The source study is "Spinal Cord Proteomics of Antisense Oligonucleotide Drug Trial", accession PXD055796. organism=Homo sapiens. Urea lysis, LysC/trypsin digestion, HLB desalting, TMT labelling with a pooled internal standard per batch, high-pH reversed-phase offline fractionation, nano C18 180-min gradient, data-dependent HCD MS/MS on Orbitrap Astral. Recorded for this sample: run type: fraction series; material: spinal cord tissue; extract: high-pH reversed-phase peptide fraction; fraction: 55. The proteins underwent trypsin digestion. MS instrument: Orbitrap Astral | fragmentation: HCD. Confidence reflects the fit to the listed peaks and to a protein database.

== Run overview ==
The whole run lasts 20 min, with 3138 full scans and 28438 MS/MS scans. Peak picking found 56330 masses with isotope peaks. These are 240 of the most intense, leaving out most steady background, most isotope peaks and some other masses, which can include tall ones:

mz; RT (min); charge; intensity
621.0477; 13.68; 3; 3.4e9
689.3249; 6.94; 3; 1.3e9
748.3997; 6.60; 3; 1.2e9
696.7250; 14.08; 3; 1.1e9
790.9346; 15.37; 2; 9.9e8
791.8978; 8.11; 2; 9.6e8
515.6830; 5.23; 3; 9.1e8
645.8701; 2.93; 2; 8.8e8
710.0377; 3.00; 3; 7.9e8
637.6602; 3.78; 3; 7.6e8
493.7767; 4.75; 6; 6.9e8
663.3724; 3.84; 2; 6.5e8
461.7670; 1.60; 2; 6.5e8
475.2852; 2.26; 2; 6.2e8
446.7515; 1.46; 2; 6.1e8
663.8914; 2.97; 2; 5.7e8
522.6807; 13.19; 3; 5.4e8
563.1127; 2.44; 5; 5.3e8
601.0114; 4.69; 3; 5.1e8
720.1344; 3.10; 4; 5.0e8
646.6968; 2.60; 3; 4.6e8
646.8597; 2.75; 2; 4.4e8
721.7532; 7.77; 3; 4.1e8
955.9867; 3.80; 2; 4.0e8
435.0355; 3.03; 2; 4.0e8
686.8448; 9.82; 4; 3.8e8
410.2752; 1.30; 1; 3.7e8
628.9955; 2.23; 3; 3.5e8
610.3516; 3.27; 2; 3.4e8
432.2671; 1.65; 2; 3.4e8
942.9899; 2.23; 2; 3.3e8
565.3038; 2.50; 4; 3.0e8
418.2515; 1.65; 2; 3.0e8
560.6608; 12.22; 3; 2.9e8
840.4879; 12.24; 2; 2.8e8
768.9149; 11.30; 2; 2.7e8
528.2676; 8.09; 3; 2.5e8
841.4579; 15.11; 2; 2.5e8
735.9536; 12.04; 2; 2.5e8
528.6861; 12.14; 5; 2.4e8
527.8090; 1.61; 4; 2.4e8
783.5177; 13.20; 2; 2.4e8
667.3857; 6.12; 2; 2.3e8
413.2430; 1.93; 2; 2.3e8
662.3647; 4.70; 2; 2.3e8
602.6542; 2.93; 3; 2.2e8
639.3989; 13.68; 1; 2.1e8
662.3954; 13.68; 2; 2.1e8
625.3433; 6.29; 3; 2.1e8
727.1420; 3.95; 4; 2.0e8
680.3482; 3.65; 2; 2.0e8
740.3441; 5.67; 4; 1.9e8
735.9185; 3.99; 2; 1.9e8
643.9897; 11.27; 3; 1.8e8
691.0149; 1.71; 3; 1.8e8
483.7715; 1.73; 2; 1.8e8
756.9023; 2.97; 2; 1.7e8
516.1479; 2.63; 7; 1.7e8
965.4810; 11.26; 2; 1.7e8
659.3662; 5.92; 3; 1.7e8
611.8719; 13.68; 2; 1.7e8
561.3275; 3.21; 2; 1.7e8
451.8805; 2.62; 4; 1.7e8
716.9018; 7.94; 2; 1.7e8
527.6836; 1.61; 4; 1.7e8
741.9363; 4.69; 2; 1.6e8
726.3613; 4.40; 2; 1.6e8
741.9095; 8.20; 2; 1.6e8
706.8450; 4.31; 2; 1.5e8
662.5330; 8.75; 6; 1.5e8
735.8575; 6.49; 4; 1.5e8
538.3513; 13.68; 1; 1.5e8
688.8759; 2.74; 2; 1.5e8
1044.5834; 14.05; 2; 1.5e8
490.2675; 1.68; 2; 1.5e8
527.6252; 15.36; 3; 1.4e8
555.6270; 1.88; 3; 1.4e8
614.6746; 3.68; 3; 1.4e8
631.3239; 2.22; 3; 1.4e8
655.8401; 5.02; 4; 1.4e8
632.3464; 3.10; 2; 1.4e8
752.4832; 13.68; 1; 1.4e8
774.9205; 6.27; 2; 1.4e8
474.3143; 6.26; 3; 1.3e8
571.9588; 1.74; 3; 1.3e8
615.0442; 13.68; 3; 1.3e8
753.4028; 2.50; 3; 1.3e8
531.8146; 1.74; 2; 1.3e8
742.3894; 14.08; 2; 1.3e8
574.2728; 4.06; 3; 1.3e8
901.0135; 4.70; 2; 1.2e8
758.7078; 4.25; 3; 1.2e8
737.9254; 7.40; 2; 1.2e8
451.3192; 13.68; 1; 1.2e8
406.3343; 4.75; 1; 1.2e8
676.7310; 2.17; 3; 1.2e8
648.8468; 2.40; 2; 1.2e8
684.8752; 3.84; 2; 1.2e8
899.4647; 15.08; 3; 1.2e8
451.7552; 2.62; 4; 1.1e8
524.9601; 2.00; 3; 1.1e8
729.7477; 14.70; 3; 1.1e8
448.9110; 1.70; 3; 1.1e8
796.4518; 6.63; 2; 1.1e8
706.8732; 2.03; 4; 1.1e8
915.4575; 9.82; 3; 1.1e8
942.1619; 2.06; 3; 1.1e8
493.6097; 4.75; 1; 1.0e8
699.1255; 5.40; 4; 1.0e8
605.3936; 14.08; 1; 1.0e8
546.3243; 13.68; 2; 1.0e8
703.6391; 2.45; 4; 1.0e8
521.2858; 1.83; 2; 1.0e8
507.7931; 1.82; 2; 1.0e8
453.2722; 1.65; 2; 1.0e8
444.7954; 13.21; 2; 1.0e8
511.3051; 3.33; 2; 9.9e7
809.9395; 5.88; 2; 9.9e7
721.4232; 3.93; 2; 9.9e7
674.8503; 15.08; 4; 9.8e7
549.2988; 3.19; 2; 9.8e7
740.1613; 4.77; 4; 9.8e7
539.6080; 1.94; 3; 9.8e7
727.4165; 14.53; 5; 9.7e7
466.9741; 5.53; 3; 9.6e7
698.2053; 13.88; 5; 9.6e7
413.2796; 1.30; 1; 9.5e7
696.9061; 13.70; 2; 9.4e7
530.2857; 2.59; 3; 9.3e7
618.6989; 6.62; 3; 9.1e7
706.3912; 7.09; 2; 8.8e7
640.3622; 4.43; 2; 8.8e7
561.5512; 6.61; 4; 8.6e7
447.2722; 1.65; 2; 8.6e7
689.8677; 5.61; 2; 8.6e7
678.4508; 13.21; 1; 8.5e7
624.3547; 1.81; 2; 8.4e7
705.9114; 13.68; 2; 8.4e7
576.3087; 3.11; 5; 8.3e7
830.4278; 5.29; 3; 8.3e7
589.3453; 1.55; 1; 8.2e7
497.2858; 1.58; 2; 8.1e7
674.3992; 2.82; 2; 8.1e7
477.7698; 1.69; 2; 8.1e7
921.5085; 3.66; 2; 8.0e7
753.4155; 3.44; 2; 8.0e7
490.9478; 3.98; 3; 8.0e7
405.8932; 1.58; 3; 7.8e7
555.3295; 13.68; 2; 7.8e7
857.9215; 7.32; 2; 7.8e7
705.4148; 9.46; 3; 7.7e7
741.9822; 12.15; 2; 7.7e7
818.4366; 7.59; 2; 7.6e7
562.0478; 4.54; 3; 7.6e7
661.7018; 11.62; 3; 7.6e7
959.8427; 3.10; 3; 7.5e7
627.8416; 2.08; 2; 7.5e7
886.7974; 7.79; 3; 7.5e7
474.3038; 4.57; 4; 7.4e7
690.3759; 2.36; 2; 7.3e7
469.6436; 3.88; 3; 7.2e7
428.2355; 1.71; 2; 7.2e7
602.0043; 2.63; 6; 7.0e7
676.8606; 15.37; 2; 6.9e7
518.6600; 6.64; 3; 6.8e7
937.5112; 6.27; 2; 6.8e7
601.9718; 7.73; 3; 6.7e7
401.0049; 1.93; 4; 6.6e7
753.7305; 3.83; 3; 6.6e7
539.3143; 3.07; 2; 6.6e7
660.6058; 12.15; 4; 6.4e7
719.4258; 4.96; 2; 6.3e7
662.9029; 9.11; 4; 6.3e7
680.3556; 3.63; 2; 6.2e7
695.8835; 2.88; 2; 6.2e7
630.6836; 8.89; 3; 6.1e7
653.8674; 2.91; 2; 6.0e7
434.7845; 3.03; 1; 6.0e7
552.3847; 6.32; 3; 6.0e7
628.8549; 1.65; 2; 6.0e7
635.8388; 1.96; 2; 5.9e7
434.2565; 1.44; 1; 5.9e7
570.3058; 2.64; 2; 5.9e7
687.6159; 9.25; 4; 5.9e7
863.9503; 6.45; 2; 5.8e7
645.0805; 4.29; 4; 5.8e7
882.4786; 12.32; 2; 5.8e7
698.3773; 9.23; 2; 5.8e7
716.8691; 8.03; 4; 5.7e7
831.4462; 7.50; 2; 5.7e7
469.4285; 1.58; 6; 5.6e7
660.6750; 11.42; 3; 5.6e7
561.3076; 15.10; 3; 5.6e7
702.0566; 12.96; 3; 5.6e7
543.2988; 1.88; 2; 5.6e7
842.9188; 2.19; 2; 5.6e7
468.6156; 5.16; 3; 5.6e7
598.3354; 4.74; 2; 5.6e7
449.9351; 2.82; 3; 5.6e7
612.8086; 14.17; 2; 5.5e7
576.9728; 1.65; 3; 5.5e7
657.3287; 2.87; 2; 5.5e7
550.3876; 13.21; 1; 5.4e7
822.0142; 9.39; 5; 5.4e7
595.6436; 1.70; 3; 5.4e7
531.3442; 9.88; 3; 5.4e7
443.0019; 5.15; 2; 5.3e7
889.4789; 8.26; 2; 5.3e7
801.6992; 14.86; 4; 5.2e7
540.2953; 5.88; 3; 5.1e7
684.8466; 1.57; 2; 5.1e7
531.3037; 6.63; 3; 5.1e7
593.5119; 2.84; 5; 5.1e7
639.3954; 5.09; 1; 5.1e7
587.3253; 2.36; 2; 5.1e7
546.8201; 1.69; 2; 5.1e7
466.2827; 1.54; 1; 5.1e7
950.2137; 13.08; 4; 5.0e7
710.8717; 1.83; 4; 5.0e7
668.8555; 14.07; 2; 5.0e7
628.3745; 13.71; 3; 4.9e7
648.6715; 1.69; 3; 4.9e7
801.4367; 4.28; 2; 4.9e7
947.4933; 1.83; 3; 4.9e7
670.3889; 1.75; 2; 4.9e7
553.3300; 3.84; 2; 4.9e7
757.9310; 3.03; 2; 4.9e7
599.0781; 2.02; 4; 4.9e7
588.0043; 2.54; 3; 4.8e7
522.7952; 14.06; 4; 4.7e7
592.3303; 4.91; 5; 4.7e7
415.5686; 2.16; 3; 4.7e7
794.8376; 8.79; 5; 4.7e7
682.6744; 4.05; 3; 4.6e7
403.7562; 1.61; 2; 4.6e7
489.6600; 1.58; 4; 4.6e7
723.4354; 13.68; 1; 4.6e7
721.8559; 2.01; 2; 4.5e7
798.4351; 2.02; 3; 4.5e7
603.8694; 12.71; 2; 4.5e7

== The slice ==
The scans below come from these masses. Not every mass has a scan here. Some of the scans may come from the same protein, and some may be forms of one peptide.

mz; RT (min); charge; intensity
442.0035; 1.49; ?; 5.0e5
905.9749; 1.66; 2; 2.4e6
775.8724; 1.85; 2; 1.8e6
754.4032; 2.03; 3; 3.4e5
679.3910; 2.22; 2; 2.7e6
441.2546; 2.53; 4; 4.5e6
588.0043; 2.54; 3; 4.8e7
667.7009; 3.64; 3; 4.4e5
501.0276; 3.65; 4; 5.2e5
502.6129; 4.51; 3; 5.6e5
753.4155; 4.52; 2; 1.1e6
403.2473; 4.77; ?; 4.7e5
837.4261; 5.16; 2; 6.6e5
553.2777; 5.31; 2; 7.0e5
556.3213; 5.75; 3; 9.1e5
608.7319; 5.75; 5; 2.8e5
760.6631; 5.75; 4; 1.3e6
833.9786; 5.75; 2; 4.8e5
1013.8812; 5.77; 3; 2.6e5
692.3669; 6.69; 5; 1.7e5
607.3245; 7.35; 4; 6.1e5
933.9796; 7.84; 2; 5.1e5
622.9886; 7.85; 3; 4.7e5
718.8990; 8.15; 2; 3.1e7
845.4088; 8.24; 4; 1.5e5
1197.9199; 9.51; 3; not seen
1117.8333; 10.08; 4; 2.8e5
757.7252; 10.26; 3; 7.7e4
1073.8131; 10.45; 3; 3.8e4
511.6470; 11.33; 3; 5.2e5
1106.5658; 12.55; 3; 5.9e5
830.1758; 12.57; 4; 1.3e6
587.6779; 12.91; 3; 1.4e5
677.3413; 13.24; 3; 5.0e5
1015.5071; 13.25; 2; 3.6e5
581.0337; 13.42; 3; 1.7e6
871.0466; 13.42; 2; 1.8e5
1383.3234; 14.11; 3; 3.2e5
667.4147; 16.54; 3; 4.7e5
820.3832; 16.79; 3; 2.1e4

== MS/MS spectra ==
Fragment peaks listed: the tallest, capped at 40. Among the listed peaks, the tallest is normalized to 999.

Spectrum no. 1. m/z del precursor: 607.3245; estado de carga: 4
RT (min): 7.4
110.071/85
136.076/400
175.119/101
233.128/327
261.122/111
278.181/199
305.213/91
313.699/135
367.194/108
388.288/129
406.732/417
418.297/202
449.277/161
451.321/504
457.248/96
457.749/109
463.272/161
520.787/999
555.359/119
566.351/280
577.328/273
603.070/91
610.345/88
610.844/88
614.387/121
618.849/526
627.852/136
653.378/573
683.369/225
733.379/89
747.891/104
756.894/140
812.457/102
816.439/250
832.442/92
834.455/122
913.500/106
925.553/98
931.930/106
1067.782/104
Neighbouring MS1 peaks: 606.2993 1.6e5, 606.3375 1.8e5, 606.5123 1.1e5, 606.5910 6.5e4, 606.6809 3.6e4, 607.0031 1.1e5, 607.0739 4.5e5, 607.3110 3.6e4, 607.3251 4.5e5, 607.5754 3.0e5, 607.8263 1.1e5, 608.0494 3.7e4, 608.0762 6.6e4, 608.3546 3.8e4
Annotated peaks: immonium H = 110.07, immonium Y = 136.08, internal PY-CO = 233.13, internal PY = 261.12, b2++ = 278.18, intact tag = 305.21, b3++ = 313.70, b5++ = 406.73, b1 = 418.30, y1 = 451.32, y5++ = 457.25, y5++ isotope = 457.75, b6++ = 463.27, b7++ = 520.79, b2 = 555.36, y2 = 566.35, b8++ = 577.33, b9-H2O++ = 618.85, b9++ = 627.85, y3 = 653.38, b10-H2O++ = 683.37, b11-H2O++ = 747.89, b11++ = 756.89, b5 = 812.46, y4 = 816.44, y5 = 913.50
Peptide matches:
- [TMTpro]-LHAEGIDLTEEPYSDK[TMTpro] isolated at M+1 (prob. 0.99)

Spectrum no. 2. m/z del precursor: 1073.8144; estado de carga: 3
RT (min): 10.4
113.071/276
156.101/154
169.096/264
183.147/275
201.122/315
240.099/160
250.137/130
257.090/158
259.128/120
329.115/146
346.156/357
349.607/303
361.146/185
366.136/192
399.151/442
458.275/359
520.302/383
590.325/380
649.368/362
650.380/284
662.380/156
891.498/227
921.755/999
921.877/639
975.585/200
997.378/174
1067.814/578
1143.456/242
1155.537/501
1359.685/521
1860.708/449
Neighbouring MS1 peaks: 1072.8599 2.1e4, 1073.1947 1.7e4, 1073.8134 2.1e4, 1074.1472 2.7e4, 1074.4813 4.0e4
Annotated peaks: internal DPAD = 399.15, b2 = 520.30, b4 = 662.38, y17-H2O++ = 921.88, precursor-H2O+++ = 1067.81, y10 = 1143.46, b10 = 1359.69, y17 = 1860.71
Peptide matches:
- [TMTpro]-QSAALDPADWPDGSYPTFDGSSNC[Carbamidomethyl]NSR (prob. 0.60)

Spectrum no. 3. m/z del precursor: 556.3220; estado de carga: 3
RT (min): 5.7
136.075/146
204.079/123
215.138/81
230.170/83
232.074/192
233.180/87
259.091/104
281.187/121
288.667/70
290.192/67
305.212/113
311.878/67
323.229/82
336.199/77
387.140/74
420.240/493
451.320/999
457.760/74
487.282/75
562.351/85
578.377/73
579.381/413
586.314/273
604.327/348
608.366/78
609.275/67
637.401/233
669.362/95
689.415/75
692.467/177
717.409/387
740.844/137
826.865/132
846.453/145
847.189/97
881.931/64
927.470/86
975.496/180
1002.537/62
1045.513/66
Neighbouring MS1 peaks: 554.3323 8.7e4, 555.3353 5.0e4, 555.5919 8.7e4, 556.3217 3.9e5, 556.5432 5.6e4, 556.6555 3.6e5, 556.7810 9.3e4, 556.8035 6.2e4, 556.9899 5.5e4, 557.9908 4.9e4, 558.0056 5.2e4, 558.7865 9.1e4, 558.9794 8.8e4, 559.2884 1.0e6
Annotated peaks: internal EE = 259.09, y2++ = 290.19, intact tag = 305.21, b1 = 420.24, y1 = 451.32, y2-NH3 = 562.35, y2 = 579.38, b3-H2O = 586.31, b3 = 604.33, a4 = 689.42, y3 = 692.47, b4 = 717.41, b5 = 846.45, b6 = 975.50
Peptide matches:
- [TMTpro]-DPSLEEIQK[TMTpro] (prob. 0.99)

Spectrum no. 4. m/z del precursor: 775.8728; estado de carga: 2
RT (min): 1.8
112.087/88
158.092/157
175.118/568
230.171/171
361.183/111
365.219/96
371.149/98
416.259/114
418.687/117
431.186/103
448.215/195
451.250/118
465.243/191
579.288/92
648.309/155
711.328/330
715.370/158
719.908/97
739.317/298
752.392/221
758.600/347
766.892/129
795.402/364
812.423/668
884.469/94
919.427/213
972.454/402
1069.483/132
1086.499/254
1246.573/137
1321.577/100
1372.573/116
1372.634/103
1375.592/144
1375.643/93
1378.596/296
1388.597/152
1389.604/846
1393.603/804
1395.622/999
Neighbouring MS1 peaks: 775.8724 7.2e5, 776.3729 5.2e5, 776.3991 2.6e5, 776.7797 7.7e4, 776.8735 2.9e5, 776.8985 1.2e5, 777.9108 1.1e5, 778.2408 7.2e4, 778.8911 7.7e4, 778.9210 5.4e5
Annotated peaks: immonium R-NH3 = 112.09, y1-NH3 = 158.09, y1 = 175.12, y3 = 361.18, internal PPGL = 365.22, y4-NH3 = 431.19, y4 = 448.22, b1 = 465.24, b2 = 579.29, a3 = 711.33, y7 = 715.37, b3 = 739.32, y8-NH3 = 795.40, y8 = 812.42, y9 = 972.45, y10-NH3 = 1069.48, y10 = 1086.50
Peptide matches:
- [TMTpro]-C[Carbamidomethyl]NC[Carbamidomethyl]PPGLSGER (prob. 0.99)

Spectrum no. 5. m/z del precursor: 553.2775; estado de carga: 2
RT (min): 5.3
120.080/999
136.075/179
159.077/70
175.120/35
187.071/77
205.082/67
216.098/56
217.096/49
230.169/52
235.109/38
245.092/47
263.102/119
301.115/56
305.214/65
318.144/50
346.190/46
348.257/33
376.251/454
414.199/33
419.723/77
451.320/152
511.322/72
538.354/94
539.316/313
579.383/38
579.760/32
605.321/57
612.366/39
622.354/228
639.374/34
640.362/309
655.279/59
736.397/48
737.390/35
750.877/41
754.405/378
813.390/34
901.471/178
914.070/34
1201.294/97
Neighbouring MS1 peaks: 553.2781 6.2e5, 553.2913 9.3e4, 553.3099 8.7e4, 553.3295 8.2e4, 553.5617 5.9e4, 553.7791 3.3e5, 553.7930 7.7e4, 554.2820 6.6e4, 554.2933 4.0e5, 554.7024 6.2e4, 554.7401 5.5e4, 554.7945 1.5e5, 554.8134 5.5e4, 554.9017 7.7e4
Annotated peaks: immonium F = 120.08, immonium Y = 136.08, y2-H2O = 187.07, y2 = 205.08, internal TN = 216.10, internal FD-CO = 235.11, internal FD = 263.10, intact tag = 305.21, a1 = 348.26, b1 = 376.25, a2 = 511.32, b2 = 539.32, a3 = 612.37, b3-H2O = 622.35, b3 = 640.36, b4-H2O = 736.40, b4 = 754.41, b5 = 901.47
Peptide matches:
- [TMTpro]-AYTNFDA (prob. 0.95)

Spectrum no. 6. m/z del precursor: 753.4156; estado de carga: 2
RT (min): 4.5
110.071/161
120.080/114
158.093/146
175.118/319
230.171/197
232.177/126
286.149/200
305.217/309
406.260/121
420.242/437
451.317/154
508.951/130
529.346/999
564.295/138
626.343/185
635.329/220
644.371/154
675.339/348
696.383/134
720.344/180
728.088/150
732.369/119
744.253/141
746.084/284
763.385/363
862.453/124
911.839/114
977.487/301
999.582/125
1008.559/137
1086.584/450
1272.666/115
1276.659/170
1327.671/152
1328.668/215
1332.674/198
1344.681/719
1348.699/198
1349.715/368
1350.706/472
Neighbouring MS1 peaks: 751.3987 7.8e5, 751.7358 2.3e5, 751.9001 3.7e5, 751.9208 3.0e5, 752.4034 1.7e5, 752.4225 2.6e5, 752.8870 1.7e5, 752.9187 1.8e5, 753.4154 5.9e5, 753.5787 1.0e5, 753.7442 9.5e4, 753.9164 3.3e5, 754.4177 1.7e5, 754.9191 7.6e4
Annotated peaks: y1-NH3 = 158.09, y1 = 175.12, y2-NH3 = 286.15, b1 = 420.24, y4 = 529.35, b3 = 564.30, b4 = 635.33, y5 = 644.37, b5 = 763.39, b6 = 862.45, b7 = 977.49, y10 = 1086.58
Peptide matches:
- [TMTpro]-DSGAQVDLLQR (prob. 0.99)

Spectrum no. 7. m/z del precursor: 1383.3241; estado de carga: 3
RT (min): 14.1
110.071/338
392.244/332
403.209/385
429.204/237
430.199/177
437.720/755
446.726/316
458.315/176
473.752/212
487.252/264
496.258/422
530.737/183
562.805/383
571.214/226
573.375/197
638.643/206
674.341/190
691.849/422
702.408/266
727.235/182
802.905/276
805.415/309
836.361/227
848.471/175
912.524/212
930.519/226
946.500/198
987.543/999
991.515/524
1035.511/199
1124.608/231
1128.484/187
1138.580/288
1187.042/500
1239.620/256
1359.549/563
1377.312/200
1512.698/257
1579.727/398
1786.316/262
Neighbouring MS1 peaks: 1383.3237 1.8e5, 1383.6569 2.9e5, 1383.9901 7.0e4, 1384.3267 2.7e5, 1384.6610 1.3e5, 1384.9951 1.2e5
Annotated peaks: immonium H = 110.07, b1 = 392.24, y10++ = 562.81, y5 = 573.38, b4-NH3 = 674.34, y12-H2O++ = 691.85, y6 = 702.41, b5 = 805.42, y8-H2O = 912.52, y8 = 930.52, y9 = 987.54, b7 = 991.52, y10 = 1124.61, b8 = 1138.58, y21-H2O++ = 1187.04, b9 = 1239.62, precursor-H2O+++ = 1377.31, y31++ = 1786.32
Peptide matches:
- [TMTpro]-SGQNNSVFTLYELTNGEDTEDEEFHGLDEATLLR (prob. 0.90)

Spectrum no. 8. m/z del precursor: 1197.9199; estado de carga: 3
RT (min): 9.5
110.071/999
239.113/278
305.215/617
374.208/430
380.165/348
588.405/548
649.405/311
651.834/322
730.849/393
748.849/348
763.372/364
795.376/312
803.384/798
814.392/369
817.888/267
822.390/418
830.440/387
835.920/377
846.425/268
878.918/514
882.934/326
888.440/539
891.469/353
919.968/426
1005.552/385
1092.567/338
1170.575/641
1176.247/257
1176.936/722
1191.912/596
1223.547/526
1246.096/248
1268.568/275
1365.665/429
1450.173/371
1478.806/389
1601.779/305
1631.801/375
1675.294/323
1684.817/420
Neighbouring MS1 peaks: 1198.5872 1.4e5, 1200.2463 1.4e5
Annotated peaks: immonium H = 110.07, intact tag = 305.22, b3 = 588.41, y18-H2O++ = 919.97, y22++ = 1170.58, precursor-CH4SO+++ = 1176.25, precursor-NH3+++ = 1191.91, b10 = 1365.67
Peptide matches:
- [TMTpro]-AVLASM[Oxidation]DNENMHTPDIGGQGTTSEAIQDVIR isolated at M+1 (prob. 0.55)

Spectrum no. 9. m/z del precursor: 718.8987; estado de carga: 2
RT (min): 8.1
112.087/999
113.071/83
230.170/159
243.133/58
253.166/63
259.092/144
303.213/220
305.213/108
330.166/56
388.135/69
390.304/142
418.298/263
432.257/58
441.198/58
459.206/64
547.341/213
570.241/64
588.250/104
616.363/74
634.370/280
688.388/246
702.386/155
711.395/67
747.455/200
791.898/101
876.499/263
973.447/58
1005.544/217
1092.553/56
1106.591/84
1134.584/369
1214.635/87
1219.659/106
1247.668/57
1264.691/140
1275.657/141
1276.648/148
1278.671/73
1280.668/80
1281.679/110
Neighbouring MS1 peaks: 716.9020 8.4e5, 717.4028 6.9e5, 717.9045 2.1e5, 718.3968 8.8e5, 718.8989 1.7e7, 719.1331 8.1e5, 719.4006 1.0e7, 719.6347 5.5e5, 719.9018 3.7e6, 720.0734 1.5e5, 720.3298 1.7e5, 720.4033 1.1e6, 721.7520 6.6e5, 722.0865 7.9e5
Annotated peaks: immonium R-NH3 = 112.09, intact tag = 305.21, a1 = 390.30, b1 = 418.30, b2 = 547.34, b3-H2O = 616.36, b3 = 634.37, y6 = 702.39
Peptide matches:
- [TMTpro]-LESTLDGLER (prob. 0.90)

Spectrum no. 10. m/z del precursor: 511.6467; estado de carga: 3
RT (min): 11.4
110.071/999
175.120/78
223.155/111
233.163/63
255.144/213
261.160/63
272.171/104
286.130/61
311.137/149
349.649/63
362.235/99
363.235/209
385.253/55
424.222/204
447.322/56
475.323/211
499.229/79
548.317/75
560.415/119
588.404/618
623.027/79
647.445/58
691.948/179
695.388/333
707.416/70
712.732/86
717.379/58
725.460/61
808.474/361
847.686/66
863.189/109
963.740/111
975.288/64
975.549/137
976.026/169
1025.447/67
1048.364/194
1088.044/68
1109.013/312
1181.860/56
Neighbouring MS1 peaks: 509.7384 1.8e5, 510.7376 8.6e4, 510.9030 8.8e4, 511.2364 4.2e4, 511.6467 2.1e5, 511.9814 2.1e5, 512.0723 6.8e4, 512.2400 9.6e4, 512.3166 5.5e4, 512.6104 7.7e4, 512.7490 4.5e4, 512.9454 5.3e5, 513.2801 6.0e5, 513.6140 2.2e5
Annotated peaks: immonium H = 110.07, y1 = 175.12, internal IF-CO = 233.16, y2-NH3 = 255.14, internal IF = 261.16, y2 = 272.17, internal FY = 311.14, b1 = 362.24, b4++ = 363.24, y3 = 385.25, internal IFY = 424.22, a2 = 447.32, b2 = 475.32, y4 = 548.32, a3 = 560.42, b3 = 588.40, y5 = 695.39, b4 = 725.46, y6 = 808.47
Peptide matches:
- [TMTpro]-GLLHIFYIPR (prob. 0.99)

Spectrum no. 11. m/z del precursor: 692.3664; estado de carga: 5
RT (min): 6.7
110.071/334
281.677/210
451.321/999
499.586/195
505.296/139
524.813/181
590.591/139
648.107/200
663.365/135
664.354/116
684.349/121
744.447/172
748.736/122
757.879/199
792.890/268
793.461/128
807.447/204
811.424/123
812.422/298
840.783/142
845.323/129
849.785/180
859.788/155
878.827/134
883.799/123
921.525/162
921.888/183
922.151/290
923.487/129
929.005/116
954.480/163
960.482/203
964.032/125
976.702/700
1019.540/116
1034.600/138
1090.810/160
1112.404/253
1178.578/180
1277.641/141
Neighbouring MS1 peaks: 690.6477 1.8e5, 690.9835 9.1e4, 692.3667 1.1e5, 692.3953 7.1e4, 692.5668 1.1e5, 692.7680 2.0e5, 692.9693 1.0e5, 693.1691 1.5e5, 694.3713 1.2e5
Annotated peaks: immonium H = 110.07, y2-H2O++ = 281.68, y1 = 451.32, b2 = 505.30, b4 = 663.37, b13++ = 792.89, b23+++ = 849.79, y15-NH3++ = 929.01, y16-H2O++ = 964.03, b17++ = 1019.54, b10 = 1277.64
Peptide matches:
- [TMTpro]-EASAAEEADVHVAVVVRPGNAGLTDDEK[TMTpro] (prob. 0.90)

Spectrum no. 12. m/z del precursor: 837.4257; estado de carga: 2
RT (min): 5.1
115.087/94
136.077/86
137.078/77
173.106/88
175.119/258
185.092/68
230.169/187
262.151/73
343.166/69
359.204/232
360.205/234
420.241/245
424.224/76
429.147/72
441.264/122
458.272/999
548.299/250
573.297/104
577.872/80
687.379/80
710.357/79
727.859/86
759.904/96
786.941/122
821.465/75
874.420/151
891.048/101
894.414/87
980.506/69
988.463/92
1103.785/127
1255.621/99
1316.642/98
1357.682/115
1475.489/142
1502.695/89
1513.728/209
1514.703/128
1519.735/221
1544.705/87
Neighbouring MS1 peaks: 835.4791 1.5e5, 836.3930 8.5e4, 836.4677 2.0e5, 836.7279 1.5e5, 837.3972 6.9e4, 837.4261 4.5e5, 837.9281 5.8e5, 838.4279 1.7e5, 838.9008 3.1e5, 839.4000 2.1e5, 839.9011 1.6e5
Annotated peaks: immonium Y = 136.08, y1 = 175.12, internal PS = 185.09, y2 = 262.15, y3 = 359.20, b1 = 420.24, y4 = 458.27, b2 = 548.30, y5 = 573.30, b4 = 874.42, b5 = 988.46
Peptide matches:
- [TMTpro]-DQYYNIDVPSR (prob. 0.99)

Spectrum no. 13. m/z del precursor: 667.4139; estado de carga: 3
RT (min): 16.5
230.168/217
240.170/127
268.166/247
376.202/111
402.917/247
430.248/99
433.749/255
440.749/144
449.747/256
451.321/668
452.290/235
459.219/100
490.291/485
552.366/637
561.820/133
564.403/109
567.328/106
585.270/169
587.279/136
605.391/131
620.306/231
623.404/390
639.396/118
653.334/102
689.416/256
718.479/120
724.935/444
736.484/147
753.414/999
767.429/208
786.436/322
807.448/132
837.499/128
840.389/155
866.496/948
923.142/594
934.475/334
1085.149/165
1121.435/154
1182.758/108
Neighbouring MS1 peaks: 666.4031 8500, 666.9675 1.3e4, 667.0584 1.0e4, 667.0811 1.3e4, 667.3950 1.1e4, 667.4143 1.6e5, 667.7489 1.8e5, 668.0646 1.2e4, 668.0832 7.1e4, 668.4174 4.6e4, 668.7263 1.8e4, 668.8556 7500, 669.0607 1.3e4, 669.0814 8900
Annotated peaks: y1 = 451.32, b1 = 452.29, y2 = 552.37, y3-H2O = 605.39, y3 = 623.40, y4-H2O = 718.48, y4 = 736.48, b4 = 753.41, b5 = 866.50
Peptide matches:
- [TMTpro]-FSDVILATILATK[TMTpro] (prob. 0.99)

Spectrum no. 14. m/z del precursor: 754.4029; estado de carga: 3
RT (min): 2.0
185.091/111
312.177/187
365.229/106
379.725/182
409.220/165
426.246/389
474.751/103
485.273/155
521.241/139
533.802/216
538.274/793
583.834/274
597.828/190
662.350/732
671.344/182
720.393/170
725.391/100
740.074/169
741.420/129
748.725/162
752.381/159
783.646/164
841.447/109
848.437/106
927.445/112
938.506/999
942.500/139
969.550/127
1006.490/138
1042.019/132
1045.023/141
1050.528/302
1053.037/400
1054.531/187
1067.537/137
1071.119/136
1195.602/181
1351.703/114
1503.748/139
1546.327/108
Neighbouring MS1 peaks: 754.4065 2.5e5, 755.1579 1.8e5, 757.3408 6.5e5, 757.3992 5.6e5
Annotated peaks: internal SP = 185.09, b4++ = 379.73, y4-NH3 = 409.22, y4 = 426.25, b7++ = 485.27, b8++ = 533.80, b9++ = 597.83, b10++ = 662.35, y7 = 671.34, b4-NH3 = 741.42, precursor-NH3+++ = 748.73, y16++ = 752.38, y9 = 841.45, y10 = 938.51, b7 = 969.55, y11-NH3 = 1050.53, y11 = 1067.54, y12 = 1195.60, y16 = 1503.75
Peptide matches:
- [TMTpro]-RPAEPGGPQEPGLASSPPGR (prob. 0.90)

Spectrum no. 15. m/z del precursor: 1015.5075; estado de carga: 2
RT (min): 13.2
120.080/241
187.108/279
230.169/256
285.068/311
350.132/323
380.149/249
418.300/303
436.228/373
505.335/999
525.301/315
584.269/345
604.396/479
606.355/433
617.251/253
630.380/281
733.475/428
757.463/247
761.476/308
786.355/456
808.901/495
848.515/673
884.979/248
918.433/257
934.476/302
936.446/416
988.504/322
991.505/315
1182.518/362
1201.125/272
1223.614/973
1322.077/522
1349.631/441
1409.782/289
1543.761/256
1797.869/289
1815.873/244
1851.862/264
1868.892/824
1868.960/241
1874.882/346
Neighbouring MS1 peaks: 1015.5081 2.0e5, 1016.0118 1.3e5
Annotated peaks: immonium F = 120.08, y3 = 436.23, b3-H2O = 630.38, b4 = 761.48, b5 = 848.52, y7-H2O = 918.43, y7 = 936.45, y9 = 1182.52, b8 = 1223.61
Peptide matches:
- [TMTpro]-ELTLSMDELEENFR (prob. 0.90)

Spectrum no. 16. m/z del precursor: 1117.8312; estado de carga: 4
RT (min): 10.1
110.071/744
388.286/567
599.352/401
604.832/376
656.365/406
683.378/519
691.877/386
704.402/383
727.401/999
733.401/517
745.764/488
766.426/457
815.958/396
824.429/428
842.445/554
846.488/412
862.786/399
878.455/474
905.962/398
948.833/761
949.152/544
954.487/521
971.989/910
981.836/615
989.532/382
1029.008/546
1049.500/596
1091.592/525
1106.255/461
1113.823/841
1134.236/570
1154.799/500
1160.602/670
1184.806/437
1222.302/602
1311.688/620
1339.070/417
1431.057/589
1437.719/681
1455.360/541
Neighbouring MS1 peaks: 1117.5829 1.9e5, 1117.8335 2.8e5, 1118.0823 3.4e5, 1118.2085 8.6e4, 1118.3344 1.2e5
Annotated peaks: immonium H = 110.07, b9++ = 656.37, b10-NH3++ = 683.38, b10++ = 691.88, b11++ = 727.40, b4 = 733.40, y4 = 766.43, b13++ = 842.45, b5 = 846.49, b15-NH3++ = 905.96, b22+++ = 948.83, y6 = 954.49, b16++ = 971.99, b23+++ = 981.84, b27+++ = 1134.24, y19-H2O++ = 1311.69
Peptide matches:
- [TMTpro]-GEEILIQHSAAETSGDAGEK[TMTpro]PDVLSQELGMEGEK[TMTpro] isolated at M+1 (prob. 0.90)

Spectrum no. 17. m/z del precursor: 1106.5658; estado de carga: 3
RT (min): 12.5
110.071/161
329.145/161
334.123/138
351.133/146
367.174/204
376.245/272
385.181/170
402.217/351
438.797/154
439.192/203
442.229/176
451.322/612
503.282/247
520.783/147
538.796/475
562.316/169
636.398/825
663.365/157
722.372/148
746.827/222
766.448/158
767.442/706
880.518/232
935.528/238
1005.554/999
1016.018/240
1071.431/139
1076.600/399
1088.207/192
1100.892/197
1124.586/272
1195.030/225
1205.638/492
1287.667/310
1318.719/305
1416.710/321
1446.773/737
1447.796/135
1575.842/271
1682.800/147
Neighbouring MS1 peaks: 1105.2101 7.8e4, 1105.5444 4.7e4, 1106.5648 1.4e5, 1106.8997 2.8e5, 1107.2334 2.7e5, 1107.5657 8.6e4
Annotated peaks: internal QAE = 329.15, internal QQQ = 385.18, internal AELQ = 442.23, y1 = 451.32, b2 = 562.32, y3 = 636.40, b3 = 663.37, y4 = 767.44, y5 = 880.52, b7 = 1005.55, b8 = 1076.60, precursor-NH3+++ = 1100.89, y7 = 1124.59, b9 = 1205.64, y8 = 1287.67, b10 = 1318.72, y9 = 1416.71, b11 = 1446.77
Peptide matches:
- [TMTpro]-EQTTGLAAELQQQQAEYEDLMGQK[TMTpro] (prob. 0.99)

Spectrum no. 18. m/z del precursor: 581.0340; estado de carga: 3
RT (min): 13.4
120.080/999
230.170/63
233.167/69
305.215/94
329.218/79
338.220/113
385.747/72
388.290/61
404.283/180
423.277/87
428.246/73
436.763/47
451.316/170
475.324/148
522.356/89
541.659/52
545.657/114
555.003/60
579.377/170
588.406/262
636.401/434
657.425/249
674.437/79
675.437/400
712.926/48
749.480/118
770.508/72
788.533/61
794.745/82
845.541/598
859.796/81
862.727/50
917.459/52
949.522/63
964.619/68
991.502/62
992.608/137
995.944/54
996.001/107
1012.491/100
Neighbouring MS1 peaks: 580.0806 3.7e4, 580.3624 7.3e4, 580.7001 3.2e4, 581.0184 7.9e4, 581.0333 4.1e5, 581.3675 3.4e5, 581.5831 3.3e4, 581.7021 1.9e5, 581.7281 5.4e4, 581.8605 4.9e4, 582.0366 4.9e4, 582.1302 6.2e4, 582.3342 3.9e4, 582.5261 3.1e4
Annotated peaks: immonium F = 120.08, intact tag = 305.22, b1 = 404.28, y1 = 451.32, b2 = 475.32, y2 = 522.36, y3 = 579.38, b3 = 588.41, y4 = 636.40, b4-H2O = 657.43, b4 = 675.44, y5 = 749.48, b5-H2O = 770.51, b5 = 788.53, b6 = 845.54, a7 = 964.62, b7 = 992.61
Peptide matches:
- [TMTpro]-VAISLGFLGGAK[TMTpro] (prob. 0.99)

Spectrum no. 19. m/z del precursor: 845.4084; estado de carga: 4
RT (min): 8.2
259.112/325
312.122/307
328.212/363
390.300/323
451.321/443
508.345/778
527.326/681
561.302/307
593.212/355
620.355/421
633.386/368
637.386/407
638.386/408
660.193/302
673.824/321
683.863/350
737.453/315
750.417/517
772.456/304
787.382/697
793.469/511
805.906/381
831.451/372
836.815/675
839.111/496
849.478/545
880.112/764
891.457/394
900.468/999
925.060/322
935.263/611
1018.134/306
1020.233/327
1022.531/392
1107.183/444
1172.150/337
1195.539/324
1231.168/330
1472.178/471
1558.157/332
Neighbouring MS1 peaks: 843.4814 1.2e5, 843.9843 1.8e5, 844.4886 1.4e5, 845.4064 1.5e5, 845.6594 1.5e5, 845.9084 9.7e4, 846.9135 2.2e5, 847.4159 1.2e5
Annotated peaks: a1 = 390.30, y1 = 451.32, y2 = 508.35, y3-NH3 = 620.36, y3 = 637.39, b4 = 750.42, y5 = 793.47, b5 = 849.48, y26-H2O++ = 1472.18
Peptide matches:
- [TMTpro]-LTC[Carbamidomethyl]AVGDGGNDVSM[Oxidation]IQESDC[Carbamidomethyl]GVGVEGK[TMTpro] (prob. 0.60)

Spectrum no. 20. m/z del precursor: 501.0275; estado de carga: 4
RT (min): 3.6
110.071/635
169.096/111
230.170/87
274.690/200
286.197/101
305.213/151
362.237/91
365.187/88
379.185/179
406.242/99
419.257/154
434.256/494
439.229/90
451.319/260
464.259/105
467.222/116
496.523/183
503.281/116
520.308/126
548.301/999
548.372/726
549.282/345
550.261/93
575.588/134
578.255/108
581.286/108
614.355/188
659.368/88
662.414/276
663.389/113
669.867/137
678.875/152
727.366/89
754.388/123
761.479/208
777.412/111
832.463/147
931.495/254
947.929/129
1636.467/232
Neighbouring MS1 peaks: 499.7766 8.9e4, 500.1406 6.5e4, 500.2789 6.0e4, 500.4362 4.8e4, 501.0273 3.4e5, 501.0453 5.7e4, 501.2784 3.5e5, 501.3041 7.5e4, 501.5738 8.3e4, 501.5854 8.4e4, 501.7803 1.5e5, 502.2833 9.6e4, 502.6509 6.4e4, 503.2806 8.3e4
Annotated peaks: immonium H = 110.07, y2++ = 274.69, intact tag = 305.21, b1 = 434.26, y1 = 451.32, internal LHVN = 464.26, internal TDLH = 467.22, precursor-H2O++++ = 496.52, a2 = 520.31, b2 = 548.30, y2 = 548.37, y8++ = 614.36, y3 = 662.41, y9-H2O++ = 669.87, y9++ = 678.88, b10++ = 727.37, y4 = 761.48
Peptide matches:
- [TMTpro]-ENPETDLHVNPK[TMTpro] (prob. 0.99)

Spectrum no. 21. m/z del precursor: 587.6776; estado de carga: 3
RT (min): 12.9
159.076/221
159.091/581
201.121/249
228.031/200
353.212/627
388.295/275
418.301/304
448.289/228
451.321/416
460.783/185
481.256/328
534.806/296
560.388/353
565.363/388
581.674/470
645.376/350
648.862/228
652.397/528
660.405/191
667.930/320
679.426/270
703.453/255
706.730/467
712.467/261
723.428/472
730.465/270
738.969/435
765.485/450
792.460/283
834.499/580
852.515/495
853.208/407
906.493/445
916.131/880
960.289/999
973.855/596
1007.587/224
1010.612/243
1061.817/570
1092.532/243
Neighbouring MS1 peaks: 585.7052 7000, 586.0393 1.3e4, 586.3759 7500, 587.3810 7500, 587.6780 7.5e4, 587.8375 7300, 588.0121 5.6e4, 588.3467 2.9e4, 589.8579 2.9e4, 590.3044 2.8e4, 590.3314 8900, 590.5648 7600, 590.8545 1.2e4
Annotated peaks: immonium W = 159.09, y4-H2O++ = 353.21, b1 = 418.30, y1 = 451.32, y2 = 565.36, precursor-H2O+++ = 581.67, b3 = 652.40, y4 = 723.43, b4 = 765.49, b5-H2O = 834.50, b5 = 852.52
Peptide matches:
- [TMTpro]-LSFLSWGTNK[TMTpro] (prob. 0.99)

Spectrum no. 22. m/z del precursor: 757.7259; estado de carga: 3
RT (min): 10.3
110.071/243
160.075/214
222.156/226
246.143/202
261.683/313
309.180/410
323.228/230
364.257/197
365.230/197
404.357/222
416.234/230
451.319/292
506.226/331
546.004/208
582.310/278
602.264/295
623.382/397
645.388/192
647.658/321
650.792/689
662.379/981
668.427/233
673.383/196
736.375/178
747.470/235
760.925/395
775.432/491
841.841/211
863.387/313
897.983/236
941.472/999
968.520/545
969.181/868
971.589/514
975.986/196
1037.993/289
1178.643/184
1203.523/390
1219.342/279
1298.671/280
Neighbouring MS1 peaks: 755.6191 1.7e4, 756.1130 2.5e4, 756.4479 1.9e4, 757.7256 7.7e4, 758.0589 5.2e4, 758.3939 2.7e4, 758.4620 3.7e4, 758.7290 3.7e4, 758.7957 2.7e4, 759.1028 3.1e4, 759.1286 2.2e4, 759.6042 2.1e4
Annotated peaks: y10++ = 602.26, y11++ = 650.79, b4 = 662.38, y7 = 863.39, b7 = 971.59, y10 = 1203.52
Peptide matches:
- [TMTpro]-SVNGIPVPPDQLEDMAER (prob. 0.60)

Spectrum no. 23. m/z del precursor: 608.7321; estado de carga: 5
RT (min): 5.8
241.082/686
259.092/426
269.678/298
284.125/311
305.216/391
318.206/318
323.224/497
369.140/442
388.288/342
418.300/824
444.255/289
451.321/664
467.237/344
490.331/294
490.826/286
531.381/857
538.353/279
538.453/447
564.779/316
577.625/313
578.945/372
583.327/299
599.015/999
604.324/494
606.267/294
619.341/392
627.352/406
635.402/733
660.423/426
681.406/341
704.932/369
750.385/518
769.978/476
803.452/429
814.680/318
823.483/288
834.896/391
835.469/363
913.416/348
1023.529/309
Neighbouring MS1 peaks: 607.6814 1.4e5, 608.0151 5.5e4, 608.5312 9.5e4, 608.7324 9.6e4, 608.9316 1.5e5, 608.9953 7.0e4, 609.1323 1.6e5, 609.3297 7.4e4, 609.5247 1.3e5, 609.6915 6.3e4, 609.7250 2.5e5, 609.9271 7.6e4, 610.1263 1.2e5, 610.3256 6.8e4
Annotated peaks: y2++ = 269.68, internal PGE = 284.13, intact tag = 305.22, y3++ = 318.21, b1 = 418.30, y1 = 451.32, b2 = 531.38, y2 = 538.35, y3 = 635.40, b3 = 660.42, y5-H2O = 803.45
Peptide matches:
- [TMTpro]-ILEQEEEEEQAGK[TMTpro]PGEPSK[TMTpro] (prob. 0.90)

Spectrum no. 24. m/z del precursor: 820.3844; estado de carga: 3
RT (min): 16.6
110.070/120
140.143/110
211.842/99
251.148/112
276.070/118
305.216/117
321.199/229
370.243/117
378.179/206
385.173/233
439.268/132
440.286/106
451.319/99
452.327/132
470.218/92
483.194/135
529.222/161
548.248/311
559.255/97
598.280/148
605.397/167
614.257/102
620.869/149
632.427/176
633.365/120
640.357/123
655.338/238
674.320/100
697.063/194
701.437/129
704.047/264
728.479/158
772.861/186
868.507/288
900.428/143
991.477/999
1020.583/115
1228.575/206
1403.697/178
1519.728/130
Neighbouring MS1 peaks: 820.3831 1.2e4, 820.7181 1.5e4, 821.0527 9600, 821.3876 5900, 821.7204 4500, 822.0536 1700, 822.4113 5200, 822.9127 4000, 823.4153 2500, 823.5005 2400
Annotated peaks: none made
Peptide matches: no peptide assigned

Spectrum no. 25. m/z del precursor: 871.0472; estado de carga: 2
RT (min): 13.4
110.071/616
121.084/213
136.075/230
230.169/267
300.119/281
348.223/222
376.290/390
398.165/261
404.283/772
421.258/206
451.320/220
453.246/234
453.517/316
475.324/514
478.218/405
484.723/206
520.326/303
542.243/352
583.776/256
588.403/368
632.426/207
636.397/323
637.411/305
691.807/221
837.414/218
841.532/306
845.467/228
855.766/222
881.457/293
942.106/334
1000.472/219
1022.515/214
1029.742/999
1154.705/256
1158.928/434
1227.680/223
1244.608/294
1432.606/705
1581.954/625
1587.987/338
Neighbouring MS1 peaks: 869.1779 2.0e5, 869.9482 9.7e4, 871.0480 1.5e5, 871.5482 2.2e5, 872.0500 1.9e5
Same neutral mass as scan 18, at another charge and at about the same time. Recurring here: that scan's b1, b2, b3, y1 and y4.
Annotated peaks: a1 = 376.29, b1 = 404.28, y1 = 451.32, b2 = 475.32, b3 = 588.40, y4 = 636.40
Peptide matches:
- [TMTpro]-VAISLGFLGGAK[TMTpro] (prob. 0.90)

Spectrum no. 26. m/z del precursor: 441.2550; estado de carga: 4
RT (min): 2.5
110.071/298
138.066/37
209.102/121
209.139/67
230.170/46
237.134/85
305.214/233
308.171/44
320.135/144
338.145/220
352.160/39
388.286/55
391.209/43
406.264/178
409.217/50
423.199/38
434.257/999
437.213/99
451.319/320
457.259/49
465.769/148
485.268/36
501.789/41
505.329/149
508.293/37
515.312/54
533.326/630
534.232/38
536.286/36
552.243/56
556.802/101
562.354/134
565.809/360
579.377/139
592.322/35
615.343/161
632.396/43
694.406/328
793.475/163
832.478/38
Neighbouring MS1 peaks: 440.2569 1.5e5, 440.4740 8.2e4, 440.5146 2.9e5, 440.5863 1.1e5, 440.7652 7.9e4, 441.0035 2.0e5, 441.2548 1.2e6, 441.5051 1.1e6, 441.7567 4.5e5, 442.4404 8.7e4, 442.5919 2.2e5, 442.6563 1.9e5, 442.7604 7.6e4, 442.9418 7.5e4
Annotated peaks: immonium H = 110.07, internal AH = 209.10, internal HV-CO = 209.14, internal HV = 237.13, intact tag = 305.21, internal AHV = 308.17, internal EAH-H2O = 320.14, internal EAH = 338.15, internal HVD = 352.16, a1 = 406.26, internal AHVD = 423.20, b1 = 434.26, internal VEAH = 437.21, y1 = 451.32, y5-NH3++ = 457.26, y5++ = 465.77, b6++ = 485.27, a2 = 505.33, b2-H2O = 515.31, b2 = 533.33, y7-H2O++ = 556.80, y2-NH3 = 562.35, y7++ = 565.81, y2 = 579.38, b8++ = 592.32, y8++ = 615.34, b3 = 632.40, y3 = 694.41, y4 = 793.48, b5 = 832.48
Peptide matches:
- [TMTpro]-EVVEAHVDQK[TMTpro] (prob. 0.99)

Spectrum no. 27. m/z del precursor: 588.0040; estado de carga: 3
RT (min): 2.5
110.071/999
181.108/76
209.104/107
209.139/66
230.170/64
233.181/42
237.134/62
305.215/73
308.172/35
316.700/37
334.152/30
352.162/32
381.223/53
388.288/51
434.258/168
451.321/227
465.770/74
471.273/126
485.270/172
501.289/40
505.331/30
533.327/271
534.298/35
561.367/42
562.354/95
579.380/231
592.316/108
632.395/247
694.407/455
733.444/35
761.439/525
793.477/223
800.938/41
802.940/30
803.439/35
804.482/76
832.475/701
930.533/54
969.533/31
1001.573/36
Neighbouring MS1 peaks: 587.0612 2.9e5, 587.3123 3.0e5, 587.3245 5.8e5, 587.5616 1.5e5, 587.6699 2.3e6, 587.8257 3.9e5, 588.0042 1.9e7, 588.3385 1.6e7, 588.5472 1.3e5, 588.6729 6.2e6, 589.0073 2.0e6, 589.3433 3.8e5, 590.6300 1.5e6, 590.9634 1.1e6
The same neutral mass as scan 26, in a different charge state and at about the same time. Shared peaks include that scan's b5, b6++, b8++, y1, y2, y3, y4 and y5++.
Annotated peaks: immonium H = 110.07, internal AH-CO = 181.11, internal AH = 209.10, internal HV-CO = 209.14, internal HV = 237.13, intact tag = 305.22, internal AHV = 308.17, internal HVD = 352.16, b1 = 434.26, y1 = 451.32, y5++ = 465.77, b6++ = 485.27, y6++ = 501.29, a2 = 505.33, b2 = 533.33, y2-H2O = 561.37, y2-NH3 = 562.35, y2 = 579.38, b8++ = 592.32, b3 = 632.40, y3 = 694.41, a4 = 733.44, b4 = 761.44, y4 = 793.48, a5 = 804.48, b5 = 832.48, y5 = 930.53, b6 = 969.53, y6 = 1001.57
Peptide matches:
- [TMTpro]-EVVEAHVDQK[TMTpro] (prob. 0.99)

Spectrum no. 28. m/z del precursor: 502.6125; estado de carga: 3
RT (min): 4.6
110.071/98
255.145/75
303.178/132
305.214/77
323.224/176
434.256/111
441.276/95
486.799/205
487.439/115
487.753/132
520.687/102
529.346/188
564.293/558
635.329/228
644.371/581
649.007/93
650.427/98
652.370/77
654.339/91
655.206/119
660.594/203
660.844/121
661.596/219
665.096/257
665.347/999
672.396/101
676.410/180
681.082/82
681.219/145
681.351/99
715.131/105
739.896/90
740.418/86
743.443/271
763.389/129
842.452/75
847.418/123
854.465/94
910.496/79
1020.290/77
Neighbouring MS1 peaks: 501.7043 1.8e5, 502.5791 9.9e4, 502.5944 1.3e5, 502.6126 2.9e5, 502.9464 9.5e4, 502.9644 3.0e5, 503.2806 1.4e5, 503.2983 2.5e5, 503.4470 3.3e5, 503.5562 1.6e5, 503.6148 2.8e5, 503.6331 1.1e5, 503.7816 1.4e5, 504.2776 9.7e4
The same neutral mass as scan 6, in a different charge state and at about the same time. Shared peaks include that scan's b3, b4, b5, y4 and y5.
Annotated peaks: y2 = 303.18, intact tag = 305.21, y4 = 529.35, b3 = 564.29, b4 = 635.33, y5 = 644.37, y6 = 743.44, b5 = 763.39, y7-NH3 = 854.47
Peptide matches:
- [TMTpro]-DSGAQVDLLQR (prob. 0.99)

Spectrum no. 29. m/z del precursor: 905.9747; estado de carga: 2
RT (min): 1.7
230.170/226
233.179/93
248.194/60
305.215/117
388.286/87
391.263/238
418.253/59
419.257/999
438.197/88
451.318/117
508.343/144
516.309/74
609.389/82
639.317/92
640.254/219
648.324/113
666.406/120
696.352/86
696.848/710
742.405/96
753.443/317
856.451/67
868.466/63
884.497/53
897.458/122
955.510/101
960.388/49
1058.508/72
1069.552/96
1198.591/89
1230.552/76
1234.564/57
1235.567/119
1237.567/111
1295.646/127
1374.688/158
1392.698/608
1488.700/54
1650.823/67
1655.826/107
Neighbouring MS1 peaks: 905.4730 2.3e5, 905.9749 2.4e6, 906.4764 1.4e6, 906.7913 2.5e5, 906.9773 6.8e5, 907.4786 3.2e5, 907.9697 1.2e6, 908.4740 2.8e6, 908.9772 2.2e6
Annotated peaks: intact tag = 305.22, a1 = 391.26, b1 = 419.26, internal PPEN = 438.20, y1 = 451.32, y2 = 508.34, b2 = 516.31, y3 = 609.39, y10-H2O++ = 639.32, internal PPENSD = 640.25, y10++ = 648.32, y4 = 666.41, y11++ = 696.85, b4 = 742.41, y5 = 753.44, b5 = 856.45, y6 = 868.47, precursor-NH3++ = 897.46, y7 = 955.51, b7 = 1058.51, y8 = 1069.55, y9 = 1198.59, y10 = 1295.65, y11-H2O = 1374.69, y11 = 1392.70
Peptide matches:
- [TMTpro]-NPPENSDSGTGK[TMTpro] (prob. 0.99)

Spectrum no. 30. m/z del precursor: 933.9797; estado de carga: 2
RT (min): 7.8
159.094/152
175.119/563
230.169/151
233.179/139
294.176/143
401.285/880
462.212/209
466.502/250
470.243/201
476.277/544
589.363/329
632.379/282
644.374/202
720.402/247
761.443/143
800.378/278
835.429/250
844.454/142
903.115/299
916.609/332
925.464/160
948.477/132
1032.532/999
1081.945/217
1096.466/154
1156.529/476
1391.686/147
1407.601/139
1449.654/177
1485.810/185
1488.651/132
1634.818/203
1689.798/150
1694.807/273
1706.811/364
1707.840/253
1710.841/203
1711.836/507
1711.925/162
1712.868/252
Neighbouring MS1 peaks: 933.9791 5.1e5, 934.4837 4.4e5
Annotated peaks: y1 = 175.12, y3 = 401.29, b2 = 476.28, b3 = 589.36, y5 = 644.37, b4 = 720.40, b5 = 835.43, y7 = 844.45, precursor-NH3++ = 925.46, y9 = 1032.53, y12 = 1391.69, b11-NH3 = 1449.65
Peptide matches:
- [TMTpro]-GNLMDTSAEQDLIR (prob. 0.99)

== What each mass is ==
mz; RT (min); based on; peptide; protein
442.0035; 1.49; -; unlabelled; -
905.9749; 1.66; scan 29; [TMTpro]-NPPENSDSGTGK[TMTpro]; EIF5
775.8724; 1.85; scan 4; [TMTpro]-C[Carbamidomethyl]NC[Carbamidomethyl]PPGLSGER; LAMA5
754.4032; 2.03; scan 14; [TMTpro]-RPAEPGGPQEPGLASSPPGR; ABCA2
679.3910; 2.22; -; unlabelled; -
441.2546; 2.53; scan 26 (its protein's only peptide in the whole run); [TMTpro]-EVVEAHVDQK[TMTpro]; GATD3 (rests on one peptide)
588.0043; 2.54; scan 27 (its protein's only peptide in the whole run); [TMTpro]-EVVEAHVDQK[TMTpro]; GATD3 (rests on one peptide)
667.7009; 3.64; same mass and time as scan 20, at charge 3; [TMTpro]-ENPETDLHVNPK[TMTpro]; EIF5
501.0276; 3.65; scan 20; [TMTpro]-ENPETDLHVNPK[TMTpro]; EIF5
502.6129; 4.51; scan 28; [TMTpro]-DSGAQVDLLQR; SYNE1
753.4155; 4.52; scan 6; [TMTpro]-DSGAQVDLLQR; SYNE1
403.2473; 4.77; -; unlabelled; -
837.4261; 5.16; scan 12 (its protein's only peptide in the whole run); [TMTpro]-DQYYNIDVPSR; PRG4 (rests on one peptide)
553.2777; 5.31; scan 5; [TMTpro]-AYTNFDA; ANXA2 (or a close relative)
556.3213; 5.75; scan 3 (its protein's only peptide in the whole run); [TMTpro]-DPSLEEIQK[TMTpro]; STMN4 (rests on one peptide)
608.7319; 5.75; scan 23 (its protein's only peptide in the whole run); [TMTpro]-ILEQEEEEEQAGK[TMTpro]PGEPSK[TMTpro]; SRRT (rests on one peptide)
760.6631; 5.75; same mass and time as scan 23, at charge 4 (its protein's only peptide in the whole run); [TMTpro]-ILEQEEEEEQAGK[TMTpro]PGEPSK[TMTpro]; SRRT (rests on one peptide)
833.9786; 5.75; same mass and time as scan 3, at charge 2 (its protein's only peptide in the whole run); [TMTpro]-DPSLEEIQK[TMTpro]; STMN4 (rests on one peptide)
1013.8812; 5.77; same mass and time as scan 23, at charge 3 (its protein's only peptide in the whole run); [TMTpro]-ILEQEEEEEQAGK[TMTpro]PGEPSK[TMTpro]; SRRT (rests on one peptide)
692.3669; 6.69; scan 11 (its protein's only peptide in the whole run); [TMTpro]-EASAAEEADVHVAVVVRPGNAGLTDDEK[TMTpro]; ENOPH1 (rests on one peptide)
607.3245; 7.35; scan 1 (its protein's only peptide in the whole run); [TMTpro]-LHAEGIDLTEEPYSDK[TMTpro] isolated at M+1; SASH1 (rests on one peptide)
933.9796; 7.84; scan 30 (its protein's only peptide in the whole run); [TMTpro]-GNLMDTSAEQDLIR; BBS2 (rests on one peptide)
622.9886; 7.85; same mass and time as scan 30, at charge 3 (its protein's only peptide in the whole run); [TMTpro]-GNLMDTSAEQDLIR; BBS2 (rests on one peptide)
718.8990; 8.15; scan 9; [TMTpro]-LESTLDGLER; SYNE1
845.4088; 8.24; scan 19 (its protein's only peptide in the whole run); [TMTpro]-LTC[Carbamidomethyl]AVGDGGNDVSM[Oxidation]IQESDC[Carbamidomethyl]GVGVEGK[TMTpro] (uncertain); ATP9A, if the peptide is right (rests on one peptide)
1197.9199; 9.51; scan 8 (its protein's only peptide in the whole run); [TMTpro]-AVLASM[Oxidation]DNENMHTPDIGGQGTTSEAIQDVIR isolated at M+1 (uncertain); IDH3G, if the peptide is right (rests on one peptide)
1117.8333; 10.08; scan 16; [TMTpro]-GEEILIQHSAAETSGDAGEK[TMTpro]PDVLSQELGMEGEK[TMTpro] isolated at M+1; SYNE1
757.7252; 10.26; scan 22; [TMTpro]-SVNGIPVPPDQLEDMAER (uncertain); SYNE1, if the peptide is right
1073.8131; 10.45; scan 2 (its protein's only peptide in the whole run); [TMTpro]-QSAALDPADWPDGSYPTFDGSSNC[Carbamidomethyl]NSR (uncertain); SASH1, if the peptide is right (rests on one peptide)
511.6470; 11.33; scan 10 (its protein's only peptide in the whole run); [TMTpro]-GLLHIFYIPR; LY96 (rests on one peptide)
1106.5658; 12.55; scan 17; [TMTpro]-EQTTGLAAELQQQQAEYEDLMGQK[TMTpro]; GRIPAP1
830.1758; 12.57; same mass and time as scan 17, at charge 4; [TMTpro]-EQTTGLAAELQQQQAEYEDLMGQK[TMTpro]; GRIPAP1
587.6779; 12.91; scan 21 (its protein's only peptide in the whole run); [TMTpro]-LSFLSWGTNK[TMTpro]; RHPN2P1 (or a close relative) (rests on one peptide)
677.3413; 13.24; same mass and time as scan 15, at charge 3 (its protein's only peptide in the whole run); [TMTpro]-ELTLSMDELEENFR; VPS13D (rests on one peptide)
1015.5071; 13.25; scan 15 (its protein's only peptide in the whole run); [TMTpro]-ELTLSMDELEENFR; VPS13D (rests on one peptide)
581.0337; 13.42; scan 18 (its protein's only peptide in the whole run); [TMTpro]-VAISLGFLGGAK[TMTpro]; ABCB7 (rests on one peptide)
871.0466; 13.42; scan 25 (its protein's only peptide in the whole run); [TMTpro]-VAISLGFLGGAK[TMTpro]; ABCB7 (rests on one peptide)
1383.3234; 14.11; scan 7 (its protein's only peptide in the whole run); [TMTpro]-SGQNNSVFTLYELTNGEDTEDEEFHGLDEATLLR; VPS25 (rests on one peptide)
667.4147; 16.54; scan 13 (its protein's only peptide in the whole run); [TMTpro]-FSDVILATILATK[TMTpro]; NPRL3 (rests on one peptide)
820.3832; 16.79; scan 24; unlabelled; -

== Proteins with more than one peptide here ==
- Scans 6, 9, 16 and 28: 3 peptides of Nesprin-1 (SYNE1, Q8NF91). These scans cover residues 1317-1326, 5088-5098 and 6255-6288 of its 8797 residues. Scan 22 may belong here too.
- Scans 20 and 29: 2 peptides of Eukaryotic translation initiation factor 5 (EIF5, P55010). These scans cover residues 103-114 and 144-155 of its 431 residues.